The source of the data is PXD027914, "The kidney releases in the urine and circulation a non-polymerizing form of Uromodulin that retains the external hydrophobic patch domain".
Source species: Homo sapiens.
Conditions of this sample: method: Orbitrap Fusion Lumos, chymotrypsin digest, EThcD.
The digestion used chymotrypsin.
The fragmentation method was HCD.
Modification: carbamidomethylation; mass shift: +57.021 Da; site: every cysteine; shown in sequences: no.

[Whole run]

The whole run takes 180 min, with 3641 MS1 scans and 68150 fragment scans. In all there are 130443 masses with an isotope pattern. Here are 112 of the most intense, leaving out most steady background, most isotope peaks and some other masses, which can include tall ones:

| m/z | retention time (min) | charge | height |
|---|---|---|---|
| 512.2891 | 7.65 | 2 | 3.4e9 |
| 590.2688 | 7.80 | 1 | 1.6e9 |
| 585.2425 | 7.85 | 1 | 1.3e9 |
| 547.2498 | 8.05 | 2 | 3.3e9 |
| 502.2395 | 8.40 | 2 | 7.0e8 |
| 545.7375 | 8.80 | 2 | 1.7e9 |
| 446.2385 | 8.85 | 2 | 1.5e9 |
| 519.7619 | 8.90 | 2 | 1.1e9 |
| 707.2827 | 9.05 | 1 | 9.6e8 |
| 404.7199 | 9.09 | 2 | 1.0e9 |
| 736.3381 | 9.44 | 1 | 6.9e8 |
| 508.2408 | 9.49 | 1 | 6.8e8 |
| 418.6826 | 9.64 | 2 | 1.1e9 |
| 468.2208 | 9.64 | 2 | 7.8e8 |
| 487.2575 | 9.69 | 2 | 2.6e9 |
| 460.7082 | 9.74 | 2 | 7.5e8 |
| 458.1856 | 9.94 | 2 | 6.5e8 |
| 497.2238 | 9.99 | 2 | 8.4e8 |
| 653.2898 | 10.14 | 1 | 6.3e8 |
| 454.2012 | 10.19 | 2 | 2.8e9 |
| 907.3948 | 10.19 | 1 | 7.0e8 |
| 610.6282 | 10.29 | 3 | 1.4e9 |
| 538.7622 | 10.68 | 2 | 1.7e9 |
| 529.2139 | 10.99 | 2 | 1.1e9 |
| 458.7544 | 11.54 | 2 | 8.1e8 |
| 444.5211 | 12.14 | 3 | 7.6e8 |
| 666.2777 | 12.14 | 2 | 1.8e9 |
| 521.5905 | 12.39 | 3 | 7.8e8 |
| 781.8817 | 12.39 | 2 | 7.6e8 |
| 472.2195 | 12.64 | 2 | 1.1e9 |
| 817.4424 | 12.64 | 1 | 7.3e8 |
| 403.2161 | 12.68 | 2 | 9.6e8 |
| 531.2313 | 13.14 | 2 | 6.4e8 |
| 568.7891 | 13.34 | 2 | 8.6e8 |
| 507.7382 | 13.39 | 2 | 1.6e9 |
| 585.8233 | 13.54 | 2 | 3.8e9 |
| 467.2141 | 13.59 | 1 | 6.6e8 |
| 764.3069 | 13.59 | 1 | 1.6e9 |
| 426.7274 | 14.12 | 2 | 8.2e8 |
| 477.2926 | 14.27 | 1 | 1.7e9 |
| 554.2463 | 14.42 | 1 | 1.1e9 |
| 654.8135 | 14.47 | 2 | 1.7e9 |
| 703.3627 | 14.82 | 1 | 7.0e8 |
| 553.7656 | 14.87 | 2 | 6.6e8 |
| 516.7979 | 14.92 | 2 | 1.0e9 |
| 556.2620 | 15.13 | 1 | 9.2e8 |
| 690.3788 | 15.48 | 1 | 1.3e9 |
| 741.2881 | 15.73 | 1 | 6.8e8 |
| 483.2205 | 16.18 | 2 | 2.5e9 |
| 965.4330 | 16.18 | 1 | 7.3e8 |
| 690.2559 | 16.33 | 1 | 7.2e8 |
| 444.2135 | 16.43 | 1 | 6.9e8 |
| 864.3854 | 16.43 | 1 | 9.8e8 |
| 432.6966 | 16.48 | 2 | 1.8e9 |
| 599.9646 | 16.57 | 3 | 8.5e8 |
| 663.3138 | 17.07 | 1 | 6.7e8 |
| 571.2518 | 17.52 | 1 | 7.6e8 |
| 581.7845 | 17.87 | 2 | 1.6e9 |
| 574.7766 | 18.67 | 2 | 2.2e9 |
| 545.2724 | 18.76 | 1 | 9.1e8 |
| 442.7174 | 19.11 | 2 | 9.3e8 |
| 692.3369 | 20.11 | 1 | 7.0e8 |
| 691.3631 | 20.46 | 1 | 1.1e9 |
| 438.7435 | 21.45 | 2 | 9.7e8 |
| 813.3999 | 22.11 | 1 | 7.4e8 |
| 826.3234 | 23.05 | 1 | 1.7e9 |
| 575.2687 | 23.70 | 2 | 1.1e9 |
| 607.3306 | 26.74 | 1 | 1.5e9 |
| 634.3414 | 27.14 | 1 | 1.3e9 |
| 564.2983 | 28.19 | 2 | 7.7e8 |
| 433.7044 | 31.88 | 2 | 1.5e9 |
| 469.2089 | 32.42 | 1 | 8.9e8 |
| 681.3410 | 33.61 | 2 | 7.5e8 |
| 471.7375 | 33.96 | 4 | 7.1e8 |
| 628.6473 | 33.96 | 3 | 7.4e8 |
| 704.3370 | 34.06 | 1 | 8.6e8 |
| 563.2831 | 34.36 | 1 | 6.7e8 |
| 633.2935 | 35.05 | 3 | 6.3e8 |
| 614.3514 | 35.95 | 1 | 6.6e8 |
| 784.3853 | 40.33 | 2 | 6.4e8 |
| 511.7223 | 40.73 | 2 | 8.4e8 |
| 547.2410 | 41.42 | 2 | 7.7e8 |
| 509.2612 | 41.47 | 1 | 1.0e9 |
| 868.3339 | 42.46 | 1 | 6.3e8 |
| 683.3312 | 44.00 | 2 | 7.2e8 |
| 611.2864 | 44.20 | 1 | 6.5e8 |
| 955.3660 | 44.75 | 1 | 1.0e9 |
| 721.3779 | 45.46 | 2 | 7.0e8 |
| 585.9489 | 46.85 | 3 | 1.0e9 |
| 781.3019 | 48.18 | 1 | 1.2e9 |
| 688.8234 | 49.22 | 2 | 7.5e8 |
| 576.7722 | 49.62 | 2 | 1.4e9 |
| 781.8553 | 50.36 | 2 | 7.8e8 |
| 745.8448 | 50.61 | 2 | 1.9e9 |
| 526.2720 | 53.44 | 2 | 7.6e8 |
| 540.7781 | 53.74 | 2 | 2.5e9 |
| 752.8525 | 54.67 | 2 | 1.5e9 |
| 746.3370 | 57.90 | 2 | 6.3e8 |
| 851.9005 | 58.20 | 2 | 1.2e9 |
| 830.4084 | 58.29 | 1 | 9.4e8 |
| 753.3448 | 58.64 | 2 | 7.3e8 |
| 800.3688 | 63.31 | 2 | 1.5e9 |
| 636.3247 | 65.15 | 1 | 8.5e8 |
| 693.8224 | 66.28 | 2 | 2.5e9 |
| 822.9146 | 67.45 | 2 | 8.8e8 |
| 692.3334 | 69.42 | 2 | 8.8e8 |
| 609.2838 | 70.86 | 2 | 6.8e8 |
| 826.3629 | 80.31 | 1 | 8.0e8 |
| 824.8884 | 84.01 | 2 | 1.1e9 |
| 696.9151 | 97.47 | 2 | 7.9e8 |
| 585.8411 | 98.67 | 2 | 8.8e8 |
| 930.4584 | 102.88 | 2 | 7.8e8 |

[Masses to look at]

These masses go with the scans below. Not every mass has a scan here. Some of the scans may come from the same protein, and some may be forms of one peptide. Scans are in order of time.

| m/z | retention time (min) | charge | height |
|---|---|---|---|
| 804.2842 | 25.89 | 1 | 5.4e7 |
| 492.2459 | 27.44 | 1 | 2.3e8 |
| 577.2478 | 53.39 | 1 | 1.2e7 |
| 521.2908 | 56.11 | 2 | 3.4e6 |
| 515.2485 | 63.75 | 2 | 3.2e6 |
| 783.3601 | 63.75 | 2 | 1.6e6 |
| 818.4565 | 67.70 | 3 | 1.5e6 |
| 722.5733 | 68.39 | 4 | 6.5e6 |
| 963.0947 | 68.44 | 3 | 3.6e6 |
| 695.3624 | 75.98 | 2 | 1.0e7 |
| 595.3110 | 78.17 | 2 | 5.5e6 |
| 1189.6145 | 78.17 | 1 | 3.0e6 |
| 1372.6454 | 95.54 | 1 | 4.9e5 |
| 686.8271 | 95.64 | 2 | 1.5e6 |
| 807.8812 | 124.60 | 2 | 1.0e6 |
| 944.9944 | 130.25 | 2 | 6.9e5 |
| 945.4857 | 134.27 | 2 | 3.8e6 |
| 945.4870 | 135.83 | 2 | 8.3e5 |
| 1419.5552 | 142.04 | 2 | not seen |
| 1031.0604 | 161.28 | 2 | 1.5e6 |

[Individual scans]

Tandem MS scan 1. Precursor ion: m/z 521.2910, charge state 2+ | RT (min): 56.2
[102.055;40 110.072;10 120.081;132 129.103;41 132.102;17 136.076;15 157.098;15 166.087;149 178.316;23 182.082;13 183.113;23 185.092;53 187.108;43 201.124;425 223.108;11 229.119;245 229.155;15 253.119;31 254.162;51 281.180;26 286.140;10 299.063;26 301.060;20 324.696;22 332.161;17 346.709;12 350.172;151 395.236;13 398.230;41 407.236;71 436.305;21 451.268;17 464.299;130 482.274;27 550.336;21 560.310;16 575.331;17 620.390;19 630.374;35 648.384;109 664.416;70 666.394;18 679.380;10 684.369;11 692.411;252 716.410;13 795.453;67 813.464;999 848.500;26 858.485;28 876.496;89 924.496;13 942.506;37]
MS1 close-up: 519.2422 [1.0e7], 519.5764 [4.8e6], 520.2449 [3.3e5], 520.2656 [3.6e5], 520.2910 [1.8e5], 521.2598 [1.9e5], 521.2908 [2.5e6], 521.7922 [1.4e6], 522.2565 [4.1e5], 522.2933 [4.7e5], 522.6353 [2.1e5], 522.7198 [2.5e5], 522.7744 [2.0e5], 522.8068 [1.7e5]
Candidate: VEPRPLPSF
Conf.: secure, 99%
From: Keratinocyte proline-rich protein (KPRP, Q5T749) (or a close relative), a common contaminant
Explained peaks:
m/z 102.055: E immonium
m/z 120.081: F immonium
m/z 157.098: internal PS-CO
m/z 166.087: y1
m/z 185.092: internal PS
m/z 201.124: a2
m/z 229.119: b2
m/z 253.119: y2
m/z 254.162: internal PR
m/z 332.161: y3-H2O
m/z 346.709: b6 2+
m/z 350.172: y3
m/z 395.236: b7 2+
m/z 398.230: y7-H2O 2+
m/z 407.236: y7 2+
m/z 464.299: internal PRPL
m/z 482.274: b4
m/z 560.310: y5
m/z 648.384: internal PRPLPS
m/z 664.416: a6
m/z 692.411: b6
m/z 716.410: y6
m/z 795.453: y7-H2O
m/z 813.464: y7
m/z 848.500: a8
m/z 858.485: b8-H2O
m/z 876.496: b8
m/z 924.496: y8-H2O
m/z 942.506: y8

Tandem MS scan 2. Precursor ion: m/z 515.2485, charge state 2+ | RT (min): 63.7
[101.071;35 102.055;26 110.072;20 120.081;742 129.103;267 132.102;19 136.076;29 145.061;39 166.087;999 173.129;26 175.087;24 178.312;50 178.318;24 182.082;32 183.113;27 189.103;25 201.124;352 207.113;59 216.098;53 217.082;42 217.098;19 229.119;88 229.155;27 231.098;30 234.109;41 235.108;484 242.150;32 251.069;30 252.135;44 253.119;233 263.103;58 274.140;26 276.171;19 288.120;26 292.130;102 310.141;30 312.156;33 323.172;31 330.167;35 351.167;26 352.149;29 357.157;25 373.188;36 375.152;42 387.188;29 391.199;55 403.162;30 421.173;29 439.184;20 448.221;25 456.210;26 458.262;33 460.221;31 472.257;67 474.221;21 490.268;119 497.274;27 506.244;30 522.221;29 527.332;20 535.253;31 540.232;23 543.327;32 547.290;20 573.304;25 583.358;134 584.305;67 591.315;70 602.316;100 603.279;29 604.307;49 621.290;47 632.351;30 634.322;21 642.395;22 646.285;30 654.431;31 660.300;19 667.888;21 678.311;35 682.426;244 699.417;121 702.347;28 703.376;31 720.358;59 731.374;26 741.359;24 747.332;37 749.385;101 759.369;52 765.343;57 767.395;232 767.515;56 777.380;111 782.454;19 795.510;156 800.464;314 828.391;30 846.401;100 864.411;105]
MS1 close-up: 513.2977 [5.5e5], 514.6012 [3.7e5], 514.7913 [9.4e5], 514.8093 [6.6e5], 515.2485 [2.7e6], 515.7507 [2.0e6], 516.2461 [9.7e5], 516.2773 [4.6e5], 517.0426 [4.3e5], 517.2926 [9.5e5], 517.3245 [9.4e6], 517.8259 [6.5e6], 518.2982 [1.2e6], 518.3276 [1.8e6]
Candidate: DFKVTEGSF
Conf.: secure, 99%
From: Rab GDP dissociation inhibitor beta (GDI2, P50395)
Explained peaks:
m/z 102.055: E immonium
m/z 120.081: F immonium
m/z 145.061: internal GS
m/z 166.087: y1
m/z 173.129: internal VT-CO
m/z 183.113: internal VT-H2O
m/z 201.124: internal VT
m/z 231.098: internal TE
m/z 235.108: a2
m/z 253.119: y2
m/z 263.103: b2
m/z 276.171: internal FK
m/z 288.120: internal TEG
m/z 292.130: y3-H2O
m/z 310.141: y3
m/z 312.156: internal VTE-H2O
m/z 330.167: internal VTE
m/z 373.188: b3-H2O
m/z 375.152: internal TEGS
m/z 387.188: internal VTEG
m/z 391.199: b3
m/z 421.173: y4-H2O
m/z 439.184: y4
m/z 458.262: internal KVTE
m/z 472.257: b4-H2O
m/z 490.268: b4
m/z 506.244: precursor-H2O 2+
m/z 522.221: y5-H2O
m/z 540.232: y5
m/z 573.304: b5-H2O
m/z 591.315: b5
m/z 621.290: y6-H2O
m/z 702.347: b6-H2O
m/z 720.358: b6
m/z 749.385: y7-H2O
m/z 759.369: b7-H2O
m/z 767.395: y7
m/z 777.380: b7
m/z 846.401: b8-H2O
m/z 864.411: b8

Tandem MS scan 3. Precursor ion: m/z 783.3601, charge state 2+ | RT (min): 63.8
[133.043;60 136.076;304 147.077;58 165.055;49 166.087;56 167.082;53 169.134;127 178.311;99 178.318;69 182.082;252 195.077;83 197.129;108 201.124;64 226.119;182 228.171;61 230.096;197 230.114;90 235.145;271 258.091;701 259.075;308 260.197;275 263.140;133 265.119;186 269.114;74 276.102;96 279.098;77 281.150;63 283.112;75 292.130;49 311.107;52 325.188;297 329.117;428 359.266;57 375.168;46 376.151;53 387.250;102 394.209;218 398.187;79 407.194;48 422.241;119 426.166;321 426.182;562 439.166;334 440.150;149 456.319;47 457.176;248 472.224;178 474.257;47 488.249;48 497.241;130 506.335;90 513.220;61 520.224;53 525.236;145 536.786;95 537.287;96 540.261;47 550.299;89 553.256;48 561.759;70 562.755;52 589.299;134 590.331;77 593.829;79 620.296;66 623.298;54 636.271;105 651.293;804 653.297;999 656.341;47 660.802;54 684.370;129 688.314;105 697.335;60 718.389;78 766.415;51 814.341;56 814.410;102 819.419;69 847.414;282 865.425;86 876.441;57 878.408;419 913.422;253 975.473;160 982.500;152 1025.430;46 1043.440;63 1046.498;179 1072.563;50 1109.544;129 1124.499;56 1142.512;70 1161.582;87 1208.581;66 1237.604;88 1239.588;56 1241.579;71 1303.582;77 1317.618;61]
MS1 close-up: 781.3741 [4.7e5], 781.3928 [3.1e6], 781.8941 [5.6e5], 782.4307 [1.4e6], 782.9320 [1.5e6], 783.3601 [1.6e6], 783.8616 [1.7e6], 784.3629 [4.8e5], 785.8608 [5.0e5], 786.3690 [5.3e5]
Candidate: YVPCPAPQPVQM[Oxidation]Y
Conf.: secure, 99%
From: Keratinocyte proline-rich protein (KPRP, Q5T749) (or a close relative), a common contaminant
Explained peaks:
m/z 133.043: C(cam) immonium
m/z 136.076: Y immonium
m/z 182.082: y1
m/z 235.145: a2
m/z 263.140: b2
m/z 265.119: y2-CH4SO
m/z 311.107: y2-H2O
m/z 325.188: internal QPV
m/z 329.117: y2
m/z 375.168: internal VQM[Oxidation]
m/z 394.209: internal PAPQ
m/z 422.241: internal PQPV
m/z 426.182: internal PCPA
m/z 439.166: y3-H2O
m/z 440.150: y3-NH3
m/z 457.176: y3
m/z 472.224: internal PVQM[Oxidation]
m/z 520.224: b4
m/z 550.299: internal PQPVQ
m/z 589.299: y5-CH4SO
m/z 590.331: internal PAPQPV
m/z 636.271: y5-NH3
m/z 651.293: internal PCPAPQ
m/z 653.297: y5
m/z 688.314: b6
m/z 697.335: internal PQPVQM[Oxidation]
m/z 814.410: y7-CH4SO
m/z 878.408: y7
m/z 913.422: b8
m/z 982.500: y9-CH4SO
m/z 1046.498: y9
m/z 1109.544: b10
m/z 1237.604: b11
m/z 1239.588: y11-CH4SO
m/z 1303.582: y11

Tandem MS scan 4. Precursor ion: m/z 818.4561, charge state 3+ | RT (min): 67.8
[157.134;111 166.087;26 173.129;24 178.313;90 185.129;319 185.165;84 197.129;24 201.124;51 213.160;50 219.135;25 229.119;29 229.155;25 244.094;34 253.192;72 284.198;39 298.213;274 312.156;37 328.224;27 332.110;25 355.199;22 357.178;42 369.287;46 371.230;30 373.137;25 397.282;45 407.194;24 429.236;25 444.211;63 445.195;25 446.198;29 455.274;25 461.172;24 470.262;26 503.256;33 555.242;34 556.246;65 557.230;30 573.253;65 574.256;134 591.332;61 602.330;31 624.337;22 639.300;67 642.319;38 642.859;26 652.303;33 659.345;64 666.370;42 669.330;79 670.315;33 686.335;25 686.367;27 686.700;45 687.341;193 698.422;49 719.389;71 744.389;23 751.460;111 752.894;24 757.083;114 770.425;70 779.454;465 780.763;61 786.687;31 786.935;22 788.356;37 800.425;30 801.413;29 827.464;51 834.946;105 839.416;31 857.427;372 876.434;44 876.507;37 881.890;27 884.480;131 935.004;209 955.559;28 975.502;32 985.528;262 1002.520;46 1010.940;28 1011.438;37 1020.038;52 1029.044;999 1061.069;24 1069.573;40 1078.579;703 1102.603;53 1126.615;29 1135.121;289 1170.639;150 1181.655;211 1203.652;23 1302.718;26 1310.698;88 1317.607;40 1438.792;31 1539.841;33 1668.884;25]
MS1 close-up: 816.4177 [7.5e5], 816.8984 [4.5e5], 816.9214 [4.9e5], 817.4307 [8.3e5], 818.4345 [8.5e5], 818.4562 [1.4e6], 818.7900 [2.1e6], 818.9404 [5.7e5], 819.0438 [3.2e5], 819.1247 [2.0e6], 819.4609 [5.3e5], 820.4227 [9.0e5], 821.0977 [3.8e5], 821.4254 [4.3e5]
Candidate: IAIVSTTVETKEPEKEIRPALE
Conf.: secure, 99%
From: Rab GDP dissociation inhibitor beta (GDI2, P50395)
Explained peaks:
m/z 157.134: a2
m/z 173.129: internal TV-CO
m/z 185.129: b2
m/z 185.165: internal IV-CO
m/z 201.124: internal TV
m/z 213.160: internal IV
m/z 229.119: internal VE
m/z 284.198: internal AIV
m/z 298.213: b3
m/z 355.199: internal KEP
m/z 369.287: a4
m/z 371.230: internal KEI
m/z 397.282: b4
m/z 429.236: y4
m/z 591.332: y10 2+
m/z 698.422: y6
m/z 719.389: y19 3+
m/z 757.083: y20 3+
m/z 770.425: y13 2+
m/z 780.763: y21 3+
m/z 827.464: y7
m/z 834.946: y14 2+
m/z 884.480: y15 2+
m/z 955.559: y8
m/z 985.528: y17 2+
m/z 1020.038: y18-H2O 2+
m/z 1029.044: y18 2+
m/z 1069.573: y19-H2O 2+
m/z 1078.579: y19 2+
m/z 1135.121: y20 2+
m/z 1170.639: y21 2+
m/z 1181.655: y10
m/z 1310.698: y11
m/z 1438.792: y12
m/z 1539.841: y13
m/z 1668.884: y14

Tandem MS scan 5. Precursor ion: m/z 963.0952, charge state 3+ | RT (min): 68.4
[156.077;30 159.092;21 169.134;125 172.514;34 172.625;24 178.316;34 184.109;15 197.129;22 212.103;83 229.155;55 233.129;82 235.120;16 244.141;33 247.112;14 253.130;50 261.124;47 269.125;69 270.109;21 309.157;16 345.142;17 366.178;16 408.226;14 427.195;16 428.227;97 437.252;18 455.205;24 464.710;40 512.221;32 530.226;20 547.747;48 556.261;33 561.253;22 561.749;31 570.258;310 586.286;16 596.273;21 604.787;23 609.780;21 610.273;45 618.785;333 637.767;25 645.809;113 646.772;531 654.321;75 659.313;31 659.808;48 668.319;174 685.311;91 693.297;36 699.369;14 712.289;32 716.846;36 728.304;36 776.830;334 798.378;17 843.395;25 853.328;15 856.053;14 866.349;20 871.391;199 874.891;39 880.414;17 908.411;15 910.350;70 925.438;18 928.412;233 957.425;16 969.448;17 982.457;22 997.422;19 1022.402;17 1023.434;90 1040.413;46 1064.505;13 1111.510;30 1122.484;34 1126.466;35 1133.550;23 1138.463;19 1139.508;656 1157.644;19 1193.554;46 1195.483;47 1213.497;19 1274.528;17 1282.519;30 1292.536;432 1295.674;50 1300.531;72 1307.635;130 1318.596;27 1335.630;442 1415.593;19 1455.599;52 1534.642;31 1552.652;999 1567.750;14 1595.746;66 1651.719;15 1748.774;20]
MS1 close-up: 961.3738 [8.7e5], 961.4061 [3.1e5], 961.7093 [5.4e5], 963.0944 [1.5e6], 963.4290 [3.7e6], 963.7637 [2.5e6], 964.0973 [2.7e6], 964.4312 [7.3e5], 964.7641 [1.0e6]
Candidate: RSPSPCWGPNPVPYPGDLGCHESSPH
Conf.: secure, 99%
From: Keratinocyte proline-rich protein (KPRP, Q5T749) (or a close relative), a common contaminant
Explained peaks:
m/z 156.077: y1
m/z 159.092: W immonium
m/z 169.134: internal PV-CO
m/z 184.109: internal PN-CO
m/z 197.129: internal PV
m/z 212.103: internal PN
m/z 233.129: internal PY-CO
m/z 235.120: y2-H2O
m/z 244.141: b2
m/z 253.130: y2
m/z 261.124: internal PY
m/z 269.125: internal GPN
m/z 270.109: internal PGD
m/z 309.157: internal PNP
m/z 366.178: internal GPNP
m/z 408.226: internal PNPV
m/z 427.195: y4
m/z 428.227: b4
m/z 455.205: internal WGPN
m/z 464.710: b8 2+
m/z 512.221: y9 2+
m/z 530.226: internal PYPGD
m/z 561.253: b10-H2O 2+
m/z 561.749: b10-NH3 2+
m/z 570.258: b10 2+
m/z 609.780: b11-H2O 2+
m/z 610.273: b11-NH3 2+
m/z 618.785: b11 2+
m/z 637.767: y12-H2O 2+
m/z 646.772: y12 2+
m/z 659.313: b12-H2O 2+
m/z 659.808: b12-NH3 2+
m/z 668.319: b12 2+
m/z 685.311: b6
m/z 693.297: y6
m/z 712.289: internal PCWGPN
m/z 716.846: b13 2+
m/z 728.304: y13 2+
m/z 776.830: y14 2+
m/z 798.378: b14 2+
m/z 843.395: a7
m/z 853.328: y7
m/z 871.391: b7
m/z 874.891: y16 2+
m/z 910.350: y8
m/z 928.412: b8
m/z 957.425: precursor-NH3 3+
m/z 1023.434: y9
m/z 1111.510: a10
m/z 1122.484: b10-NH3
m/z 1138.463: y10
m/z 1139.508: b10
m/z 1195.483: y11
m/z 1274.528: y12-H2O
m/z 1292.536: y12
m/z 1307.635: a12
m/z 1318.596: b12-NH3
m/z 1335.630: b12
m/z 1455.599: y13
m/z 1534.642: y14-H2O
m/z 1552.652: y14
m/z 1567.750: a14
m/z 1595.746: b14
m/z 1651.719: y15
m/z 1748.774: y16

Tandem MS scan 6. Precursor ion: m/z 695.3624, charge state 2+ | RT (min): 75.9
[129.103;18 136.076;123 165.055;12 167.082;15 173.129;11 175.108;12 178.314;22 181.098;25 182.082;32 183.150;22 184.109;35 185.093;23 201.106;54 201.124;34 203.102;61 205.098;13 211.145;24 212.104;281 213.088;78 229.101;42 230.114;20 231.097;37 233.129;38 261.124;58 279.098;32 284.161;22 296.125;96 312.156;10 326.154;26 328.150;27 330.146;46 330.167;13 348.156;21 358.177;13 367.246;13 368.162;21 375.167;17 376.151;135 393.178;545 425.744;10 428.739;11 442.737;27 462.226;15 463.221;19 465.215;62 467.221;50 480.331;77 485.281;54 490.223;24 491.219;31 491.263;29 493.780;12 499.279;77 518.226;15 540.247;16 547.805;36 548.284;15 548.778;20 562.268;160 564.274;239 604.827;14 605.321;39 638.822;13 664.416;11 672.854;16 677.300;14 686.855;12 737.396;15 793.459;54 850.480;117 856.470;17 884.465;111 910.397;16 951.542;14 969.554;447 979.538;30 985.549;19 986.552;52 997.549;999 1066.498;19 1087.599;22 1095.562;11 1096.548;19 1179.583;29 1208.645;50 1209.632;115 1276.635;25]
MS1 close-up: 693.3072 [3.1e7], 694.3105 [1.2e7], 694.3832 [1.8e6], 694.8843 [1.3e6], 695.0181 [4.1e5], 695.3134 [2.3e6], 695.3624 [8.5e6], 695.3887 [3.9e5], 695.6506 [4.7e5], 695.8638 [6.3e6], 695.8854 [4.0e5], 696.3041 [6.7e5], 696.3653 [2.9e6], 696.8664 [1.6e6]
Candidate: LPLRPSEGFPNY
Conf.: secure, 99%
From: Keratinocyte proline-rich protein (KPRP, Q5T749) (or a close relative), a common contaminant
Explained peaks:
m/z 136.076: Y immonium
m/z 167.082: internal PS-H2O
m/z 182.082: y1
m/z 183.150: a2
m/z 184.109: internal PN-CO
m/z 185.093: internal PS
m/z 205.098: internal GF
m/z 211.145: b2
m/z 212.104: internal PN
m/z 279.098: y2-NH3
m/z 296.125: y2
m/z 367.246: internal PLR
m/z 375.167: y3-H2O
m/z 376.151: y3-NH3
m/z 393.178: y3
m/z 425.744: b8 2+
m/z 480.331: b4
m/z 499.279: b9 2+
m/z 518.226: internal PSEGF
m/z 540.247: y4
m/z 547.805: b10 2+
m/z 604.827: b11 2+
m/z 638.822: y11 2+
m/z 664.416: b6
m/z 686.855: precursor-NH3 2+
m/z 793.459: b7
m/z 850.480: b8
m/z 910.397: y8
m/z 969.554: a9
m/z 979.538: b9-H2O
m/z 997.549: b9
m/z 1066.498: y9
m/z 1179.583: y10
m/z 1208.645: b11
m/z 1276.635: y11

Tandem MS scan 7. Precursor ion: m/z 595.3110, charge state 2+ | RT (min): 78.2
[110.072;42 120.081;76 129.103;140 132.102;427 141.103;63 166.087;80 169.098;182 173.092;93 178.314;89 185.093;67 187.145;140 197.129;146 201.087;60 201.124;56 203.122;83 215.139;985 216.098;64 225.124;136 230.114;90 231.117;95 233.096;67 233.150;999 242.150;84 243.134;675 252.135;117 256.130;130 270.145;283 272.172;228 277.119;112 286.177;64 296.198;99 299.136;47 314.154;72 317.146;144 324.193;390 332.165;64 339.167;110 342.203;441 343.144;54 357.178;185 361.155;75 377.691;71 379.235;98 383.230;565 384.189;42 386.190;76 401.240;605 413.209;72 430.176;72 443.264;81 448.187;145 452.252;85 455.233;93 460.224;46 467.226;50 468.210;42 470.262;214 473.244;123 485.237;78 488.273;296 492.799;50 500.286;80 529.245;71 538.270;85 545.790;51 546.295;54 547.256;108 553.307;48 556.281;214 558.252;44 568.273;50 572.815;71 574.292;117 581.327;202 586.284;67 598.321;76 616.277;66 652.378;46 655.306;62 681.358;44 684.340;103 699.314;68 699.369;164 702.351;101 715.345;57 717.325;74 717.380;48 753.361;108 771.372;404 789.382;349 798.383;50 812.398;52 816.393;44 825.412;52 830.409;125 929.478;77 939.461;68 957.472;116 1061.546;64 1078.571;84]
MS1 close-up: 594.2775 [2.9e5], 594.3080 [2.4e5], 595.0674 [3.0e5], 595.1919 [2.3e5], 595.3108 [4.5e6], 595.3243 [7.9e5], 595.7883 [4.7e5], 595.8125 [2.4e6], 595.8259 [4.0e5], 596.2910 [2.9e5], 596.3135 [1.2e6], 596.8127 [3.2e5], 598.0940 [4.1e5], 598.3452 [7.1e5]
Candidate: EIVMTQSPATL
Conf.: secure, 99%
From: Immunoglobulin kappa variable 3D-7 (IGKV3D-7, A0A0C4DH55) (or a close relative)
Explained peaks:
m/z 132.102: y1
m/z 141.103: internal PA-CO
m/z 169.098: internal PA
m/z 173.092: internal AT
m/z 185.093: internal SP
m/z 203.122: internal VM-CO
m/z 215.139: a2
m/z 216.098: internal QS
m/z 225.124: b2-H2O
m/z 230.114: internal TQ
m/z 231.117: internal VM
m/z 233.096: internal MT
m/z 233.150: y2
m/z 243.134: b2
m/z 252.135: internal PAT-H2O
m/z 256.130: internal SPA
m/z 270.145: internal PAT
m/z 286.177: y3-H2O
m/z 299.136: internal TQS-H2O
m/z 314.154: internal VMT-H2O
m/z 317.146: internal TQS
m/z 324.193: b3-H2O
m/z 332.165: internal VMT
m/z 342.203: b3
m/z 343.144: internal MTQ-H2O
m/z 357.178: internal SPAT
m/z 361.155: internal MTQ
m/z 383.230: y4-H2O
m/z 384.189: internal QSPA
m/z 401.240: y4
m/z 448.187: internal MTQS
m/z 455.233: b4-H2O
m/z 460.224: internal VMTQ
m/z 470.262: y5-H2O
m/z 473.244: b4
m/z 488.273: y5
m/z 546.295: a5
m/z 556.281: b5-H2O
m/z 574.292: b5
m/z 598.321: y6-H2O
m/z 684.340: b6-H2O
m/z 699.369: y7-H2O
m/z 702.351: b6
m/z 717.380: y7
m/z 771.372: b7-H2O
m/z 789.382: b7
m/z 830.409: y8-H2O
m/z 929.478: y9-H2O
m/z 939.461: b9-H2O
m/z 957.472: b9

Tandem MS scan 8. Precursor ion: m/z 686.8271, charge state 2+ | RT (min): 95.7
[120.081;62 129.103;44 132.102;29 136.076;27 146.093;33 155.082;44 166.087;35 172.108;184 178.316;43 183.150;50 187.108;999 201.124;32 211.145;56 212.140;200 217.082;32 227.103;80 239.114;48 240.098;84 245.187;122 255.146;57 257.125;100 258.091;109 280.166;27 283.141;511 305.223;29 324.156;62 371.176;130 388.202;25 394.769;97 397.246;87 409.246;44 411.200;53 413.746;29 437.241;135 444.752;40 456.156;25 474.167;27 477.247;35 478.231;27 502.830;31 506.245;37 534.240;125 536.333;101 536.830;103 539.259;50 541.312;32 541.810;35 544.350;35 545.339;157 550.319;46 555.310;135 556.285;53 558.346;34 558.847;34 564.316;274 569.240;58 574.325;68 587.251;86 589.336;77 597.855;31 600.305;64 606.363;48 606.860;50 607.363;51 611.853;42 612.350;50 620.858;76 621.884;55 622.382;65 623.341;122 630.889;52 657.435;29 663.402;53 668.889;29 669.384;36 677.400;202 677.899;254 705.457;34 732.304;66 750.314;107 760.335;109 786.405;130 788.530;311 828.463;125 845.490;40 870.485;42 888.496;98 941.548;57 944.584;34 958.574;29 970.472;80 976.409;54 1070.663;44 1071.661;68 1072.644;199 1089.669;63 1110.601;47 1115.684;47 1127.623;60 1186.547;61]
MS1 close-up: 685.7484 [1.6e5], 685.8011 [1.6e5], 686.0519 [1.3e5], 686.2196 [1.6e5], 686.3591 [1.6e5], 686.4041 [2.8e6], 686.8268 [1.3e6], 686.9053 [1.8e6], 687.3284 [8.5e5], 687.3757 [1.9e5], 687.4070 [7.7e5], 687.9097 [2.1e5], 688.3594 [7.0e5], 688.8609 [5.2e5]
Candidate: SEPCLYPEPLPA
Conf.: secure, 99%
From: Keratinocyte proline-rich protein (KPRP, Q5T749) (or a close relative), a common contaminant
Explained peaks:
m/z 136.076: Y immonium
m/z 187.108: y2
m/z 217.082: b2
m/z 324.156: internal PEP
m/z 371.176: internal PCL
m/z 397.246: y4
m/z 437.241: internal PEPL
m/z 456.156: b4-H2O
m/z 474.167: b4
m/z 534.240: internal PCLY
m/z 569.240: b5-H2O
m/z 587.251: b5
m/z 623.341: y6
m/z 732.304: b6-H2O
m/z 750.314: b6
m/z 760.335: internal PCLYPE
m/z 786.405: y7
m/z 976.409: b8
m/z 1186.547: b10

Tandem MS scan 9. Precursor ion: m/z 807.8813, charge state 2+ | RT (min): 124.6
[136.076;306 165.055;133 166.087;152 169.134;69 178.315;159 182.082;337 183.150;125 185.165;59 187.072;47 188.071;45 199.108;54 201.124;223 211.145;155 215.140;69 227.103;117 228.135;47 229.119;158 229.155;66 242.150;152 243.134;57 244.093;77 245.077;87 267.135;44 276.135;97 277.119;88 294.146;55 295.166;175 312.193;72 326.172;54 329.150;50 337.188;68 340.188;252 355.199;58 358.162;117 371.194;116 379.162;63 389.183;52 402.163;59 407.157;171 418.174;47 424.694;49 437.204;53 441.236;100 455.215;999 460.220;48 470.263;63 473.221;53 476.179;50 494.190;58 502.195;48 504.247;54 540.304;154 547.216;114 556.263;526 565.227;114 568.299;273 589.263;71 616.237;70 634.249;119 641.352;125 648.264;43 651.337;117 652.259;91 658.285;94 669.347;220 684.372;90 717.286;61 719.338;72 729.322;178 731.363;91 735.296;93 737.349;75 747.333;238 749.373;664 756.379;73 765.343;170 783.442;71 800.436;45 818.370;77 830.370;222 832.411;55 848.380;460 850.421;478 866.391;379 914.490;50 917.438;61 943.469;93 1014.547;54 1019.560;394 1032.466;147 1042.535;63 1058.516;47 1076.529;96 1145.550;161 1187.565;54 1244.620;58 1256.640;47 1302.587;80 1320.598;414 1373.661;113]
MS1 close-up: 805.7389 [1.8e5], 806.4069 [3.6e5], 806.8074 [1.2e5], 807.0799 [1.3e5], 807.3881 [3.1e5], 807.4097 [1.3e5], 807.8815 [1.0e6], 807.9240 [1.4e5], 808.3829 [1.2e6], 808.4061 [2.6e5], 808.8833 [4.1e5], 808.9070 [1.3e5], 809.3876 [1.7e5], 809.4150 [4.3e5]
Candidate: YGGESASITPLEDLY
Conf.: secure, 99%
From: Rab GDP dissociation inhibitor beta (GDI2, P50395)
Explained peaks:
m/z 136.076: Y immonium
m/z 182.082: y1
m/z 244.093: internal GGE
m/z 295.166: y2
m/z 312.193: internal ITP
m/z 340.188: internal PLE
m/z 358.162: internal LED
m/z 379.162: a4
m/z 407.157: b4
m/z 441.236: internal TPLE
m/z 455.215: internal PLED
m/z 476.179: b5-H2O
m/z 494.190: b5
m/z 547.216: b6-H2O
m/z 565.227: b6
m/z 568.299: internal PLEDL
m/z 634.249: b7-H2O
m/z 652.259: b7
m/z 731.363: y6-H2O
m/z 737.349: a8
m/z 747.333: b8-H2O
m/z 749.373: y6
m/z 765.343: b8
m/z 832.411: y7-H2O
m/z 848.380: b9-H2O
m/z 850.421: y7
m/z 866.391: b9
m/z 1058.516: b11-H2O
m/z 1076.529: b11
m/z 1187.565: b12-H2O
m/z 1302.587: b13-H2O
m/z 1320.598: b13

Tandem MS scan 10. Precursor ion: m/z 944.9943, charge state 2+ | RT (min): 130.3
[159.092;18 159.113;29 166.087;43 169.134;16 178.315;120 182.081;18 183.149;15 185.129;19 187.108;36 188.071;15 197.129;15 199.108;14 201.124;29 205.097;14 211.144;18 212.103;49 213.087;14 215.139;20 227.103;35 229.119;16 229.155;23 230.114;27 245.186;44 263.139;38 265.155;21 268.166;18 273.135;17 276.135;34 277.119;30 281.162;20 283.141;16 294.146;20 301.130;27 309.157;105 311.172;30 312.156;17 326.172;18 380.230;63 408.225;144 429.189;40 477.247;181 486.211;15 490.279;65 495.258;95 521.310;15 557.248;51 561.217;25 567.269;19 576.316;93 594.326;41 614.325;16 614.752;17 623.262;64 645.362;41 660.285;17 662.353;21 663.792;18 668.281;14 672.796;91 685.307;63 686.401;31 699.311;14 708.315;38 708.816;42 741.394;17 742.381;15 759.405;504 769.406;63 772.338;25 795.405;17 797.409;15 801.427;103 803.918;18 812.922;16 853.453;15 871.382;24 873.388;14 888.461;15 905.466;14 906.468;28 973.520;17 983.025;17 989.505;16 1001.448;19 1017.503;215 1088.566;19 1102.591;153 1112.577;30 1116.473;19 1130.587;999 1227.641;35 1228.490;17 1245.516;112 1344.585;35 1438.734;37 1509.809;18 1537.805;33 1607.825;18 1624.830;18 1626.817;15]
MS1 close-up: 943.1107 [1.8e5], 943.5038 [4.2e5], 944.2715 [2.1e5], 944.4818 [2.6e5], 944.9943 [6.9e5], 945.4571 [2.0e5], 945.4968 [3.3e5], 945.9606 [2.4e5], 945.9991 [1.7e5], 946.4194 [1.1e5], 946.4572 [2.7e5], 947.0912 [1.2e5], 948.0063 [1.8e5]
Candidate: RVSFPVDSELPPNVSVF
Conf.: secure, 99%
Explained peaks:
m/z 159.113: internal VS-CO
m/z 166.087: y1
m/z 169.134: internal PV-CO
m/z 183.149: internal LP-CO
m/z 187.108: internal VS
m/z 197.129: internal PV
m/z 211.144: internal LP
m/z 212.103: internal PN
m/z 265.155: y2
m/z 309.157: internal PPN
m/z 311.172: internal PNV
m/z 312.156: internal PVD
m/z 408.225: internal PPNV
m/z 490.279: b4
m/z 495.258: internal PPNVS
m/z 594.326: internal PPNVSV
m/z 614.325: b11 2+
m/z 662.353: y6
m/z 686.401: b6
m/z 741.394: y7-H2O
m/z 742.381: y7-NH3
m/z 759.405: y7
m/z 769.406: b14 2+
m/z 801.427: b7
m/z 803.918: b15-H2O 2+
m/z 812.922: b15 2+
m/z 853.453: b16-H2O 2+
m/z 888.461: b8
m/z 989.505: a9
m/z 1017.503: b9
m/z 1088.566: y10
m/z 1102.591: a10
m/z 1112.577: b10-H2O
m/z 1130.587: b10
m/z 1227.641: b11
m/z 1438.734: b13
m/z 1509.809: a14
m/z 1537.805: b14
m/z 1624.830: b15

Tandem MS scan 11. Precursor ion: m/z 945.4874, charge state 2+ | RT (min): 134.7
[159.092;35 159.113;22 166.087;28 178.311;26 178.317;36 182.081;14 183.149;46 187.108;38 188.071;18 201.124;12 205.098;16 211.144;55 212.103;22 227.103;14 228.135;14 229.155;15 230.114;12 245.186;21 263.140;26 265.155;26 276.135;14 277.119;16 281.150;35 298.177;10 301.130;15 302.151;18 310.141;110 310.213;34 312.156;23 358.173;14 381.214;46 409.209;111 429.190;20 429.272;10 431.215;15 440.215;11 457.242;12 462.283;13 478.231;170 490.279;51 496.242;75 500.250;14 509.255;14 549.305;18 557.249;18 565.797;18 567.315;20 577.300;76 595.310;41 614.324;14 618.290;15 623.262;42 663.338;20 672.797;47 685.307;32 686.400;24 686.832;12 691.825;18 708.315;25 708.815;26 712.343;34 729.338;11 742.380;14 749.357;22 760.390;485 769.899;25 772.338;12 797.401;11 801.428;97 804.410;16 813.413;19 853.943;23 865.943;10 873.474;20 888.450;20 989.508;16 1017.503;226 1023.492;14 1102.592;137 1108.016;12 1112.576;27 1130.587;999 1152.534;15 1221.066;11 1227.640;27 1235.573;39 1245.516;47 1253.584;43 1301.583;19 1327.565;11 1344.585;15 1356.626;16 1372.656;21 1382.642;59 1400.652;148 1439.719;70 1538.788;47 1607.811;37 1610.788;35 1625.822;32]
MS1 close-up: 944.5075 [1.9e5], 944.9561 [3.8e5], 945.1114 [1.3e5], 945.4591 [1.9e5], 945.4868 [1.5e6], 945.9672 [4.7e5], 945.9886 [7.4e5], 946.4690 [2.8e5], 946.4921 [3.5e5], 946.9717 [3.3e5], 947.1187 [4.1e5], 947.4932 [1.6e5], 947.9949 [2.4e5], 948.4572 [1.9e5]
Against scan 10, the neutral mass is about 0.99 Da heavier. The peaks in common include that scan's b6, b7, b9, b10, b11, b11 2+, y1 and y2. Moved by the same mass, divided by the ion's charge: that scan's b13 to 1439.719, b14 to 1538.788, b14 2+ to 769.899, b15 to 1625.822, b15 2+ to 813.413.
Candidate: RVSFPVDSELPPN[Deamidated]VSVF
Conf.: probable, 95%
Explained peaks:
m/z 159.113: internal VS-CO
m/z 166.087: y1
m/z 183.149: internal LP-CO
m/z 187.108: internal VS
m/z 211.144: internal LP
m/z 265.155: y2
m/z 310.141: internal PPN[Deamidated]
m/z 312.156: internal PVD
m/z 409.209: internal PPN[Deamidated]V
m/z 462.283: a4
m/z 490.279: b4
m/z 496.242: internal PPN[Deamidated]VS
m/z 500.250: b9-H2O 2+
m/z 509.255: b9 2+
m/z 565.797: b10 2+
m/z 595.310: internal PPN[Deamidated]VSV
m/z 614.324: b11 2+
m/z 663.338: y6
m/z 686.400: b6
m/z 742.380: y7-H2O
m/z 760.390: y7
m/z 769.899: b14 2+
m/z 801.428: b7
m/z 804.410: b15-H2O 2+
m/z 813.413: b15 2+
m/z 853.943: b16-H2O 2+
m/z 873.474: y8
m/z 989.508: a9
m/z 1017.503: b9
m/z 1102.592: a10
m/z 1112.576: b10-H2O
m/z 1130.587: b10
m/z 1227.640: b11
m/z 1439.719: b13
m/z 1538.788: b14
m/z 1607.811: b15-H2O
m/z 1625.822: b15

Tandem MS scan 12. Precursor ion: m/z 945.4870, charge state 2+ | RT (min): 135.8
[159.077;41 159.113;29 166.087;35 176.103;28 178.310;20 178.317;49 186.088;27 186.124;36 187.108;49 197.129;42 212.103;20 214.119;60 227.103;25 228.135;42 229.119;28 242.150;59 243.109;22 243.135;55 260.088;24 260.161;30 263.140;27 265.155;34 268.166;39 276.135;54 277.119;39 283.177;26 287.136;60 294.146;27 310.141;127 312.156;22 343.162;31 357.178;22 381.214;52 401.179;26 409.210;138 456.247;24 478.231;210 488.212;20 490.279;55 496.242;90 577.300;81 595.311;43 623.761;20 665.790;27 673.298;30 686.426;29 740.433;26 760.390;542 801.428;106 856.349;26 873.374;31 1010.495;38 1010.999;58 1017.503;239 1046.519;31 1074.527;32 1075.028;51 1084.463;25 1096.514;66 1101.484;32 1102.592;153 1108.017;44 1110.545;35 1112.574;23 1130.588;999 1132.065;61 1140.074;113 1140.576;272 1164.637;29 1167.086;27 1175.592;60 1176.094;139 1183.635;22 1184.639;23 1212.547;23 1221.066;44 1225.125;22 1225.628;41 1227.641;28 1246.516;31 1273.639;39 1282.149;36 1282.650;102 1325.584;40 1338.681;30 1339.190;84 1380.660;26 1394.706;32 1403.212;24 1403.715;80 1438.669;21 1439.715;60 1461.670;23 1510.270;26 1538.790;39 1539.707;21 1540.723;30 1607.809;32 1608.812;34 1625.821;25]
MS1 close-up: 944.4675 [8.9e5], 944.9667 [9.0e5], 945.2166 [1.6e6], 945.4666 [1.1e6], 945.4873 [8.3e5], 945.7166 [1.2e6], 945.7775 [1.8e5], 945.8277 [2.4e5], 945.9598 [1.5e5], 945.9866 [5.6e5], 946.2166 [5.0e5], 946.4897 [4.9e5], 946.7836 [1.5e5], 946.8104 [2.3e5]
The same precursor as scan 11. Shared peaks include scan 11's b10, b11, b13, b14, b15, y1, y2 and y7.
Candidate: RVSFPVDSELPPN[Deamidated]VSVF
Conf.: secure, 98%
Explained peaks:
m/z 166.087: y1
m/z 265.155: y2
m/z 310.141: internal PPN[Deamidated]
m/z 312.156: internal PVD
m/z 409.210: internal PPN[Deamidated]V
m/z 490.279: b4
m/z 496.242: internal PPN[Deamidated]VS
m/z 595.311: internal PPN[Deamidated]VSV
m/z 760.390: y7
m/z 801.428: b7
m/z 1017.503: b9
m/z 1102.592: a10
m/z 1112.574: b10-H2O
m/z 1130.588: b10
m/z 1227.641: b11
m/z 1439.715: b13
m/z 1538.790: b14
m/z 1607.809: b15-H2O
m/z 1608.812: b15-H2O isotope
m/z 1625.821: b15

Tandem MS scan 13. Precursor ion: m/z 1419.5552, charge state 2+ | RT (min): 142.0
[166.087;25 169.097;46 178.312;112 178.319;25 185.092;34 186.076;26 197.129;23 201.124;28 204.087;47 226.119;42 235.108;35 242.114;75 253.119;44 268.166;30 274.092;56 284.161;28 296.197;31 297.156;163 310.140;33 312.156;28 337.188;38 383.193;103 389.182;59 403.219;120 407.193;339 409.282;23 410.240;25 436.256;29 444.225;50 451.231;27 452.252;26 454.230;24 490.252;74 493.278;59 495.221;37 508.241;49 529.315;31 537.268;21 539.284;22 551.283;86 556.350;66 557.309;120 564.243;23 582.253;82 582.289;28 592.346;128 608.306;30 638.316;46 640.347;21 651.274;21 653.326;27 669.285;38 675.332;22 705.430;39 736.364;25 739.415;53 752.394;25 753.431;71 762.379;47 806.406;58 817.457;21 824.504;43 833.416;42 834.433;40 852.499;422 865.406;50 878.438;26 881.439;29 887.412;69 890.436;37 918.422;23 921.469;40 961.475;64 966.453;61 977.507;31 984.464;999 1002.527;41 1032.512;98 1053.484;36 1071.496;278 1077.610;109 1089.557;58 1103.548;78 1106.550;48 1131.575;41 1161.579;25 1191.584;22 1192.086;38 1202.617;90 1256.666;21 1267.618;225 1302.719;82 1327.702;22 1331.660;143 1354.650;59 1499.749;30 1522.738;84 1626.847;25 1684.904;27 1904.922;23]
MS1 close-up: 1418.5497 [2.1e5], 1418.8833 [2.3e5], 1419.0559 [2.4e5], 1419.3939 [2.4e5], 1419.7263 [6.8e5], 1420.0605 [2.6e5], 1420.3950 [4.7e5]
Candidate: unknown

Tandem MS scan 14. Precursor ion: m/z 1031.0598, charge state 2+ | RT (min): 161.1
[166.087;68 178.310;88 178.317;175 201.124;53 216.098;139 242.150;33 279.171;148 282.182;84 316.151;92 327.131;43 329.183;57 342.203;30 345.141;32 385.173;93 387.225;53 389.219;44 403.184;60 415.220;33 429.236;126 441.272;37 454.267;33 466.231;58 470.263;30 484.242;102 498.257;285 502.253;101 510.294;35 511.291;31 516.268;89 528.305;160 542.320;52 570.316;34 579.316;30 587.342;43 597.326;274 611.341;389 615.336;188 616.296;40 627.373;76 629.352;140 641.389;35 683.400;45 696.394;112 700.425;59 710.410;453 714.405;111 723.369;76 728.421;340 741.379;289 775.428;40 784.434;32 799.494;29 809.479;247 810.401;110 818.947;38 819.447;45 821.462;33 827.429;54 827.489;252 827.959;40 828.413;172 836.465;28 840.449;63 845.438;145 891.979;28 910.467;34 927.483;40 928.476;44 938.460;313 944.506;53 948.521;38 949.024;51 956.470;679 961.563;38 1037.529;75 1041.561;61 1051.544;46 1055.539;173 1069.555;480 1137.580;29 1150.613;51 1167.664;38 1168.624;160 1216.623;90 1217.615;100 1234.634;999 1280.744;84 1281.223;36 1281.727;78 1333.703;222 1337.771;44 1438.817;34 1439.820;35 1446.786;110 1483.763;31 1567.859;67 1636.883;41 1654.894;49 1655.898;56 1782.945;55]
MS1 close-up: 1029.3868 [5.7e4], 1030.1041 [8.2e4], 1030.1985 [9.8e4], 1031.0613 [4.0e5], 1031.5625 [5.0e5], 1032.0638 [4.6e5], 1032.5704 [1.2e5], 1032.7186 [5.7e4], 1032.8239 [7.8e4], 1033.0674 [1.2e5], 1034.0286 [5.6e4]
Candidate: VSISDLLVPKDLGTESQIF
Conf.: secure, 99%
From: Rab GDP dissociation inhibitor beta (GDI2, P50395)
Explained peaks:
m/z 166.087: y1
m/z 201.124: internal SI
m/z 216.098: internal SQ
m/z 242.150: internal QI
m/z 279.171: y2
m/z 282.182: b3-H2O
m/z 316.151: internal ISD
m/z 327.131: internal ESQ-H2O
m/z 329.183: internal SQI
m/z 342.203: internal DLL
m/z 345.141: internal ESQ
m/z 387.225: b4
m/z 389.219: y3-H2O
m/z 403.184: internal SISD
m/z 429.236: internal ISDL
m/z 441.272: internal DLLV
m/z 454.267: internal PKDL
m/z 484.242: b5-H2O
m/z 502.253: b5
m/z 511.291: internal PKDLG
m/z 587.342: a6
m/z 597.326: b6-H2O
m/z 615.336: b6
m/z 700.425: a7
m/z 710.410: b7-H2O
m/z 728.421: b7
m/z 775.428: b15-H2O 2+
m/z 784.434: b15 2+
m/z 799.494: a8
m/z 809.479: b8-H2O
m/z 818.947: b16-H2O 2+
m/z 819.447: b16-H2O 2+ isotope
m/z 827.489: b8
m/z 891.979: b17 2+
m/z 948.521: b18 2+
m/z 949.024: b18 2+ isotope
m/z 1137.580: y10
m/z 1167.664: b11
m/z 1216.623: y11-H2O
m/z 1217.615: y11-NH3
m/z 1234.634: y11
m/z 1280.744: b12
m/z 1333.703: y12
m/z 1337.771: b13
m/z 1438.817: b14
m/z 1439.820: b14 isotope
m/z 1446.786: y13
m/z 1567.859: b15
m/z 1636.883: b16-H2O
m/z 1654.894: b16
m/z 1655.898: b16 isotope
m/z 1782.945: b17

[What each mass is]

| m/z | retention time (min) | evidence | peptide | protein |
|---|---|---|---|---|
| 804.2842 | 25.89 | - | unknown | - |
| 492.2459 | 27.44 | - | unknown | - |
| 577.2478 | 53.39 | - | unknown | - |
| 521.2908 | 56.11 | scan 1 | VEPRPLPSF | KPRP (or a close relative), a contaminant |
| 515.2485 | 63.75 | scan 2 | DFKVTEGSF | GDI2 |
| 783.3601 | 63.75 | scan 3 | YVPCPAPQPVQM[Oxidation]Y | KPRP (or a close relative), a contaminant |
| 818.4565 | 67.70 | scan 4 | IAIVSTTVETKEPEKEIRPALE | GDI2 |
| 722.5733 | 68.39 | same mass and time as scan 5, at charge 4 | RSPSPCWGPNPVPYPGDLGCHESSPH | KPRP (or a close relative), a contaminant |
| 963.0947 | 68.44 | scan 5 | RSPSPCWGPNPVPYPGDLGCHESSPH | KPRP (or a close relative), a contaminant |
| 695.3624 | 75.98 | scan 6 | LPLRPSEGFPNY | KPRP (or a close relative), a contaminant |
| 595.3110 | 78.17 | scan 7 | EIVMTQSPATL | IGKV3D-7 (or a close relative) |
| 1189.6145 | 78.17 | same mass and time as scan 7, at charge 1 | EIVMTQSPATL | IGKV3D-7 (or a close relative) |
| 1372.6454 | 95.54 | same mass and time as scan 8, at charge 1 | SEPCLYPEPLPA | KPRP (or a close relative), a contaminant |
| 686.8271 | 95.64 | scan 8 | SEPCLYPEPLPA | KPRP (or a close relative), a contaminant |
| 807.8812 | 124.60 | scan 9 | YGGESASITPLEDLY | GDI2 |
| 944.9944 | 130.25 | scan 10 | RVSFPVDSELPPNVSVF | - |
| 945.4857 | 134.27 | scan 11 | RVSFPVDSELPPN[Deamidated]VSVF | - |
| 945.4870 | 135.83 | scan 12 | RVSFPVDSELPPN[Deamidated]VSVF | - |
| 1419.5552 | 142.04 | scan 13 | unknown | - |
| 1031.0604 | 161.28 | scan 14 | VSISDLLVPKDLGTESQIF | GDI2 |

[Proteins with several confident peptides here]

- Scans 1, 3, 5, 6 and 8: 5 peptides of Keratinocyte proline-rich protein (KPRP, Q5T749), a common contaminant. These scans cover residues 153-165, 283-294, 374-382, 428-439 and 496-521 of its 579 residues.
- Scans 2, 4, 9 and 14: 4 peptides of Rab GDP dissociation inhibitor beta (GDI2, P50395). These scans cover residues 39-53, 101-109, 350-371 and 381-399 of its 445 residues.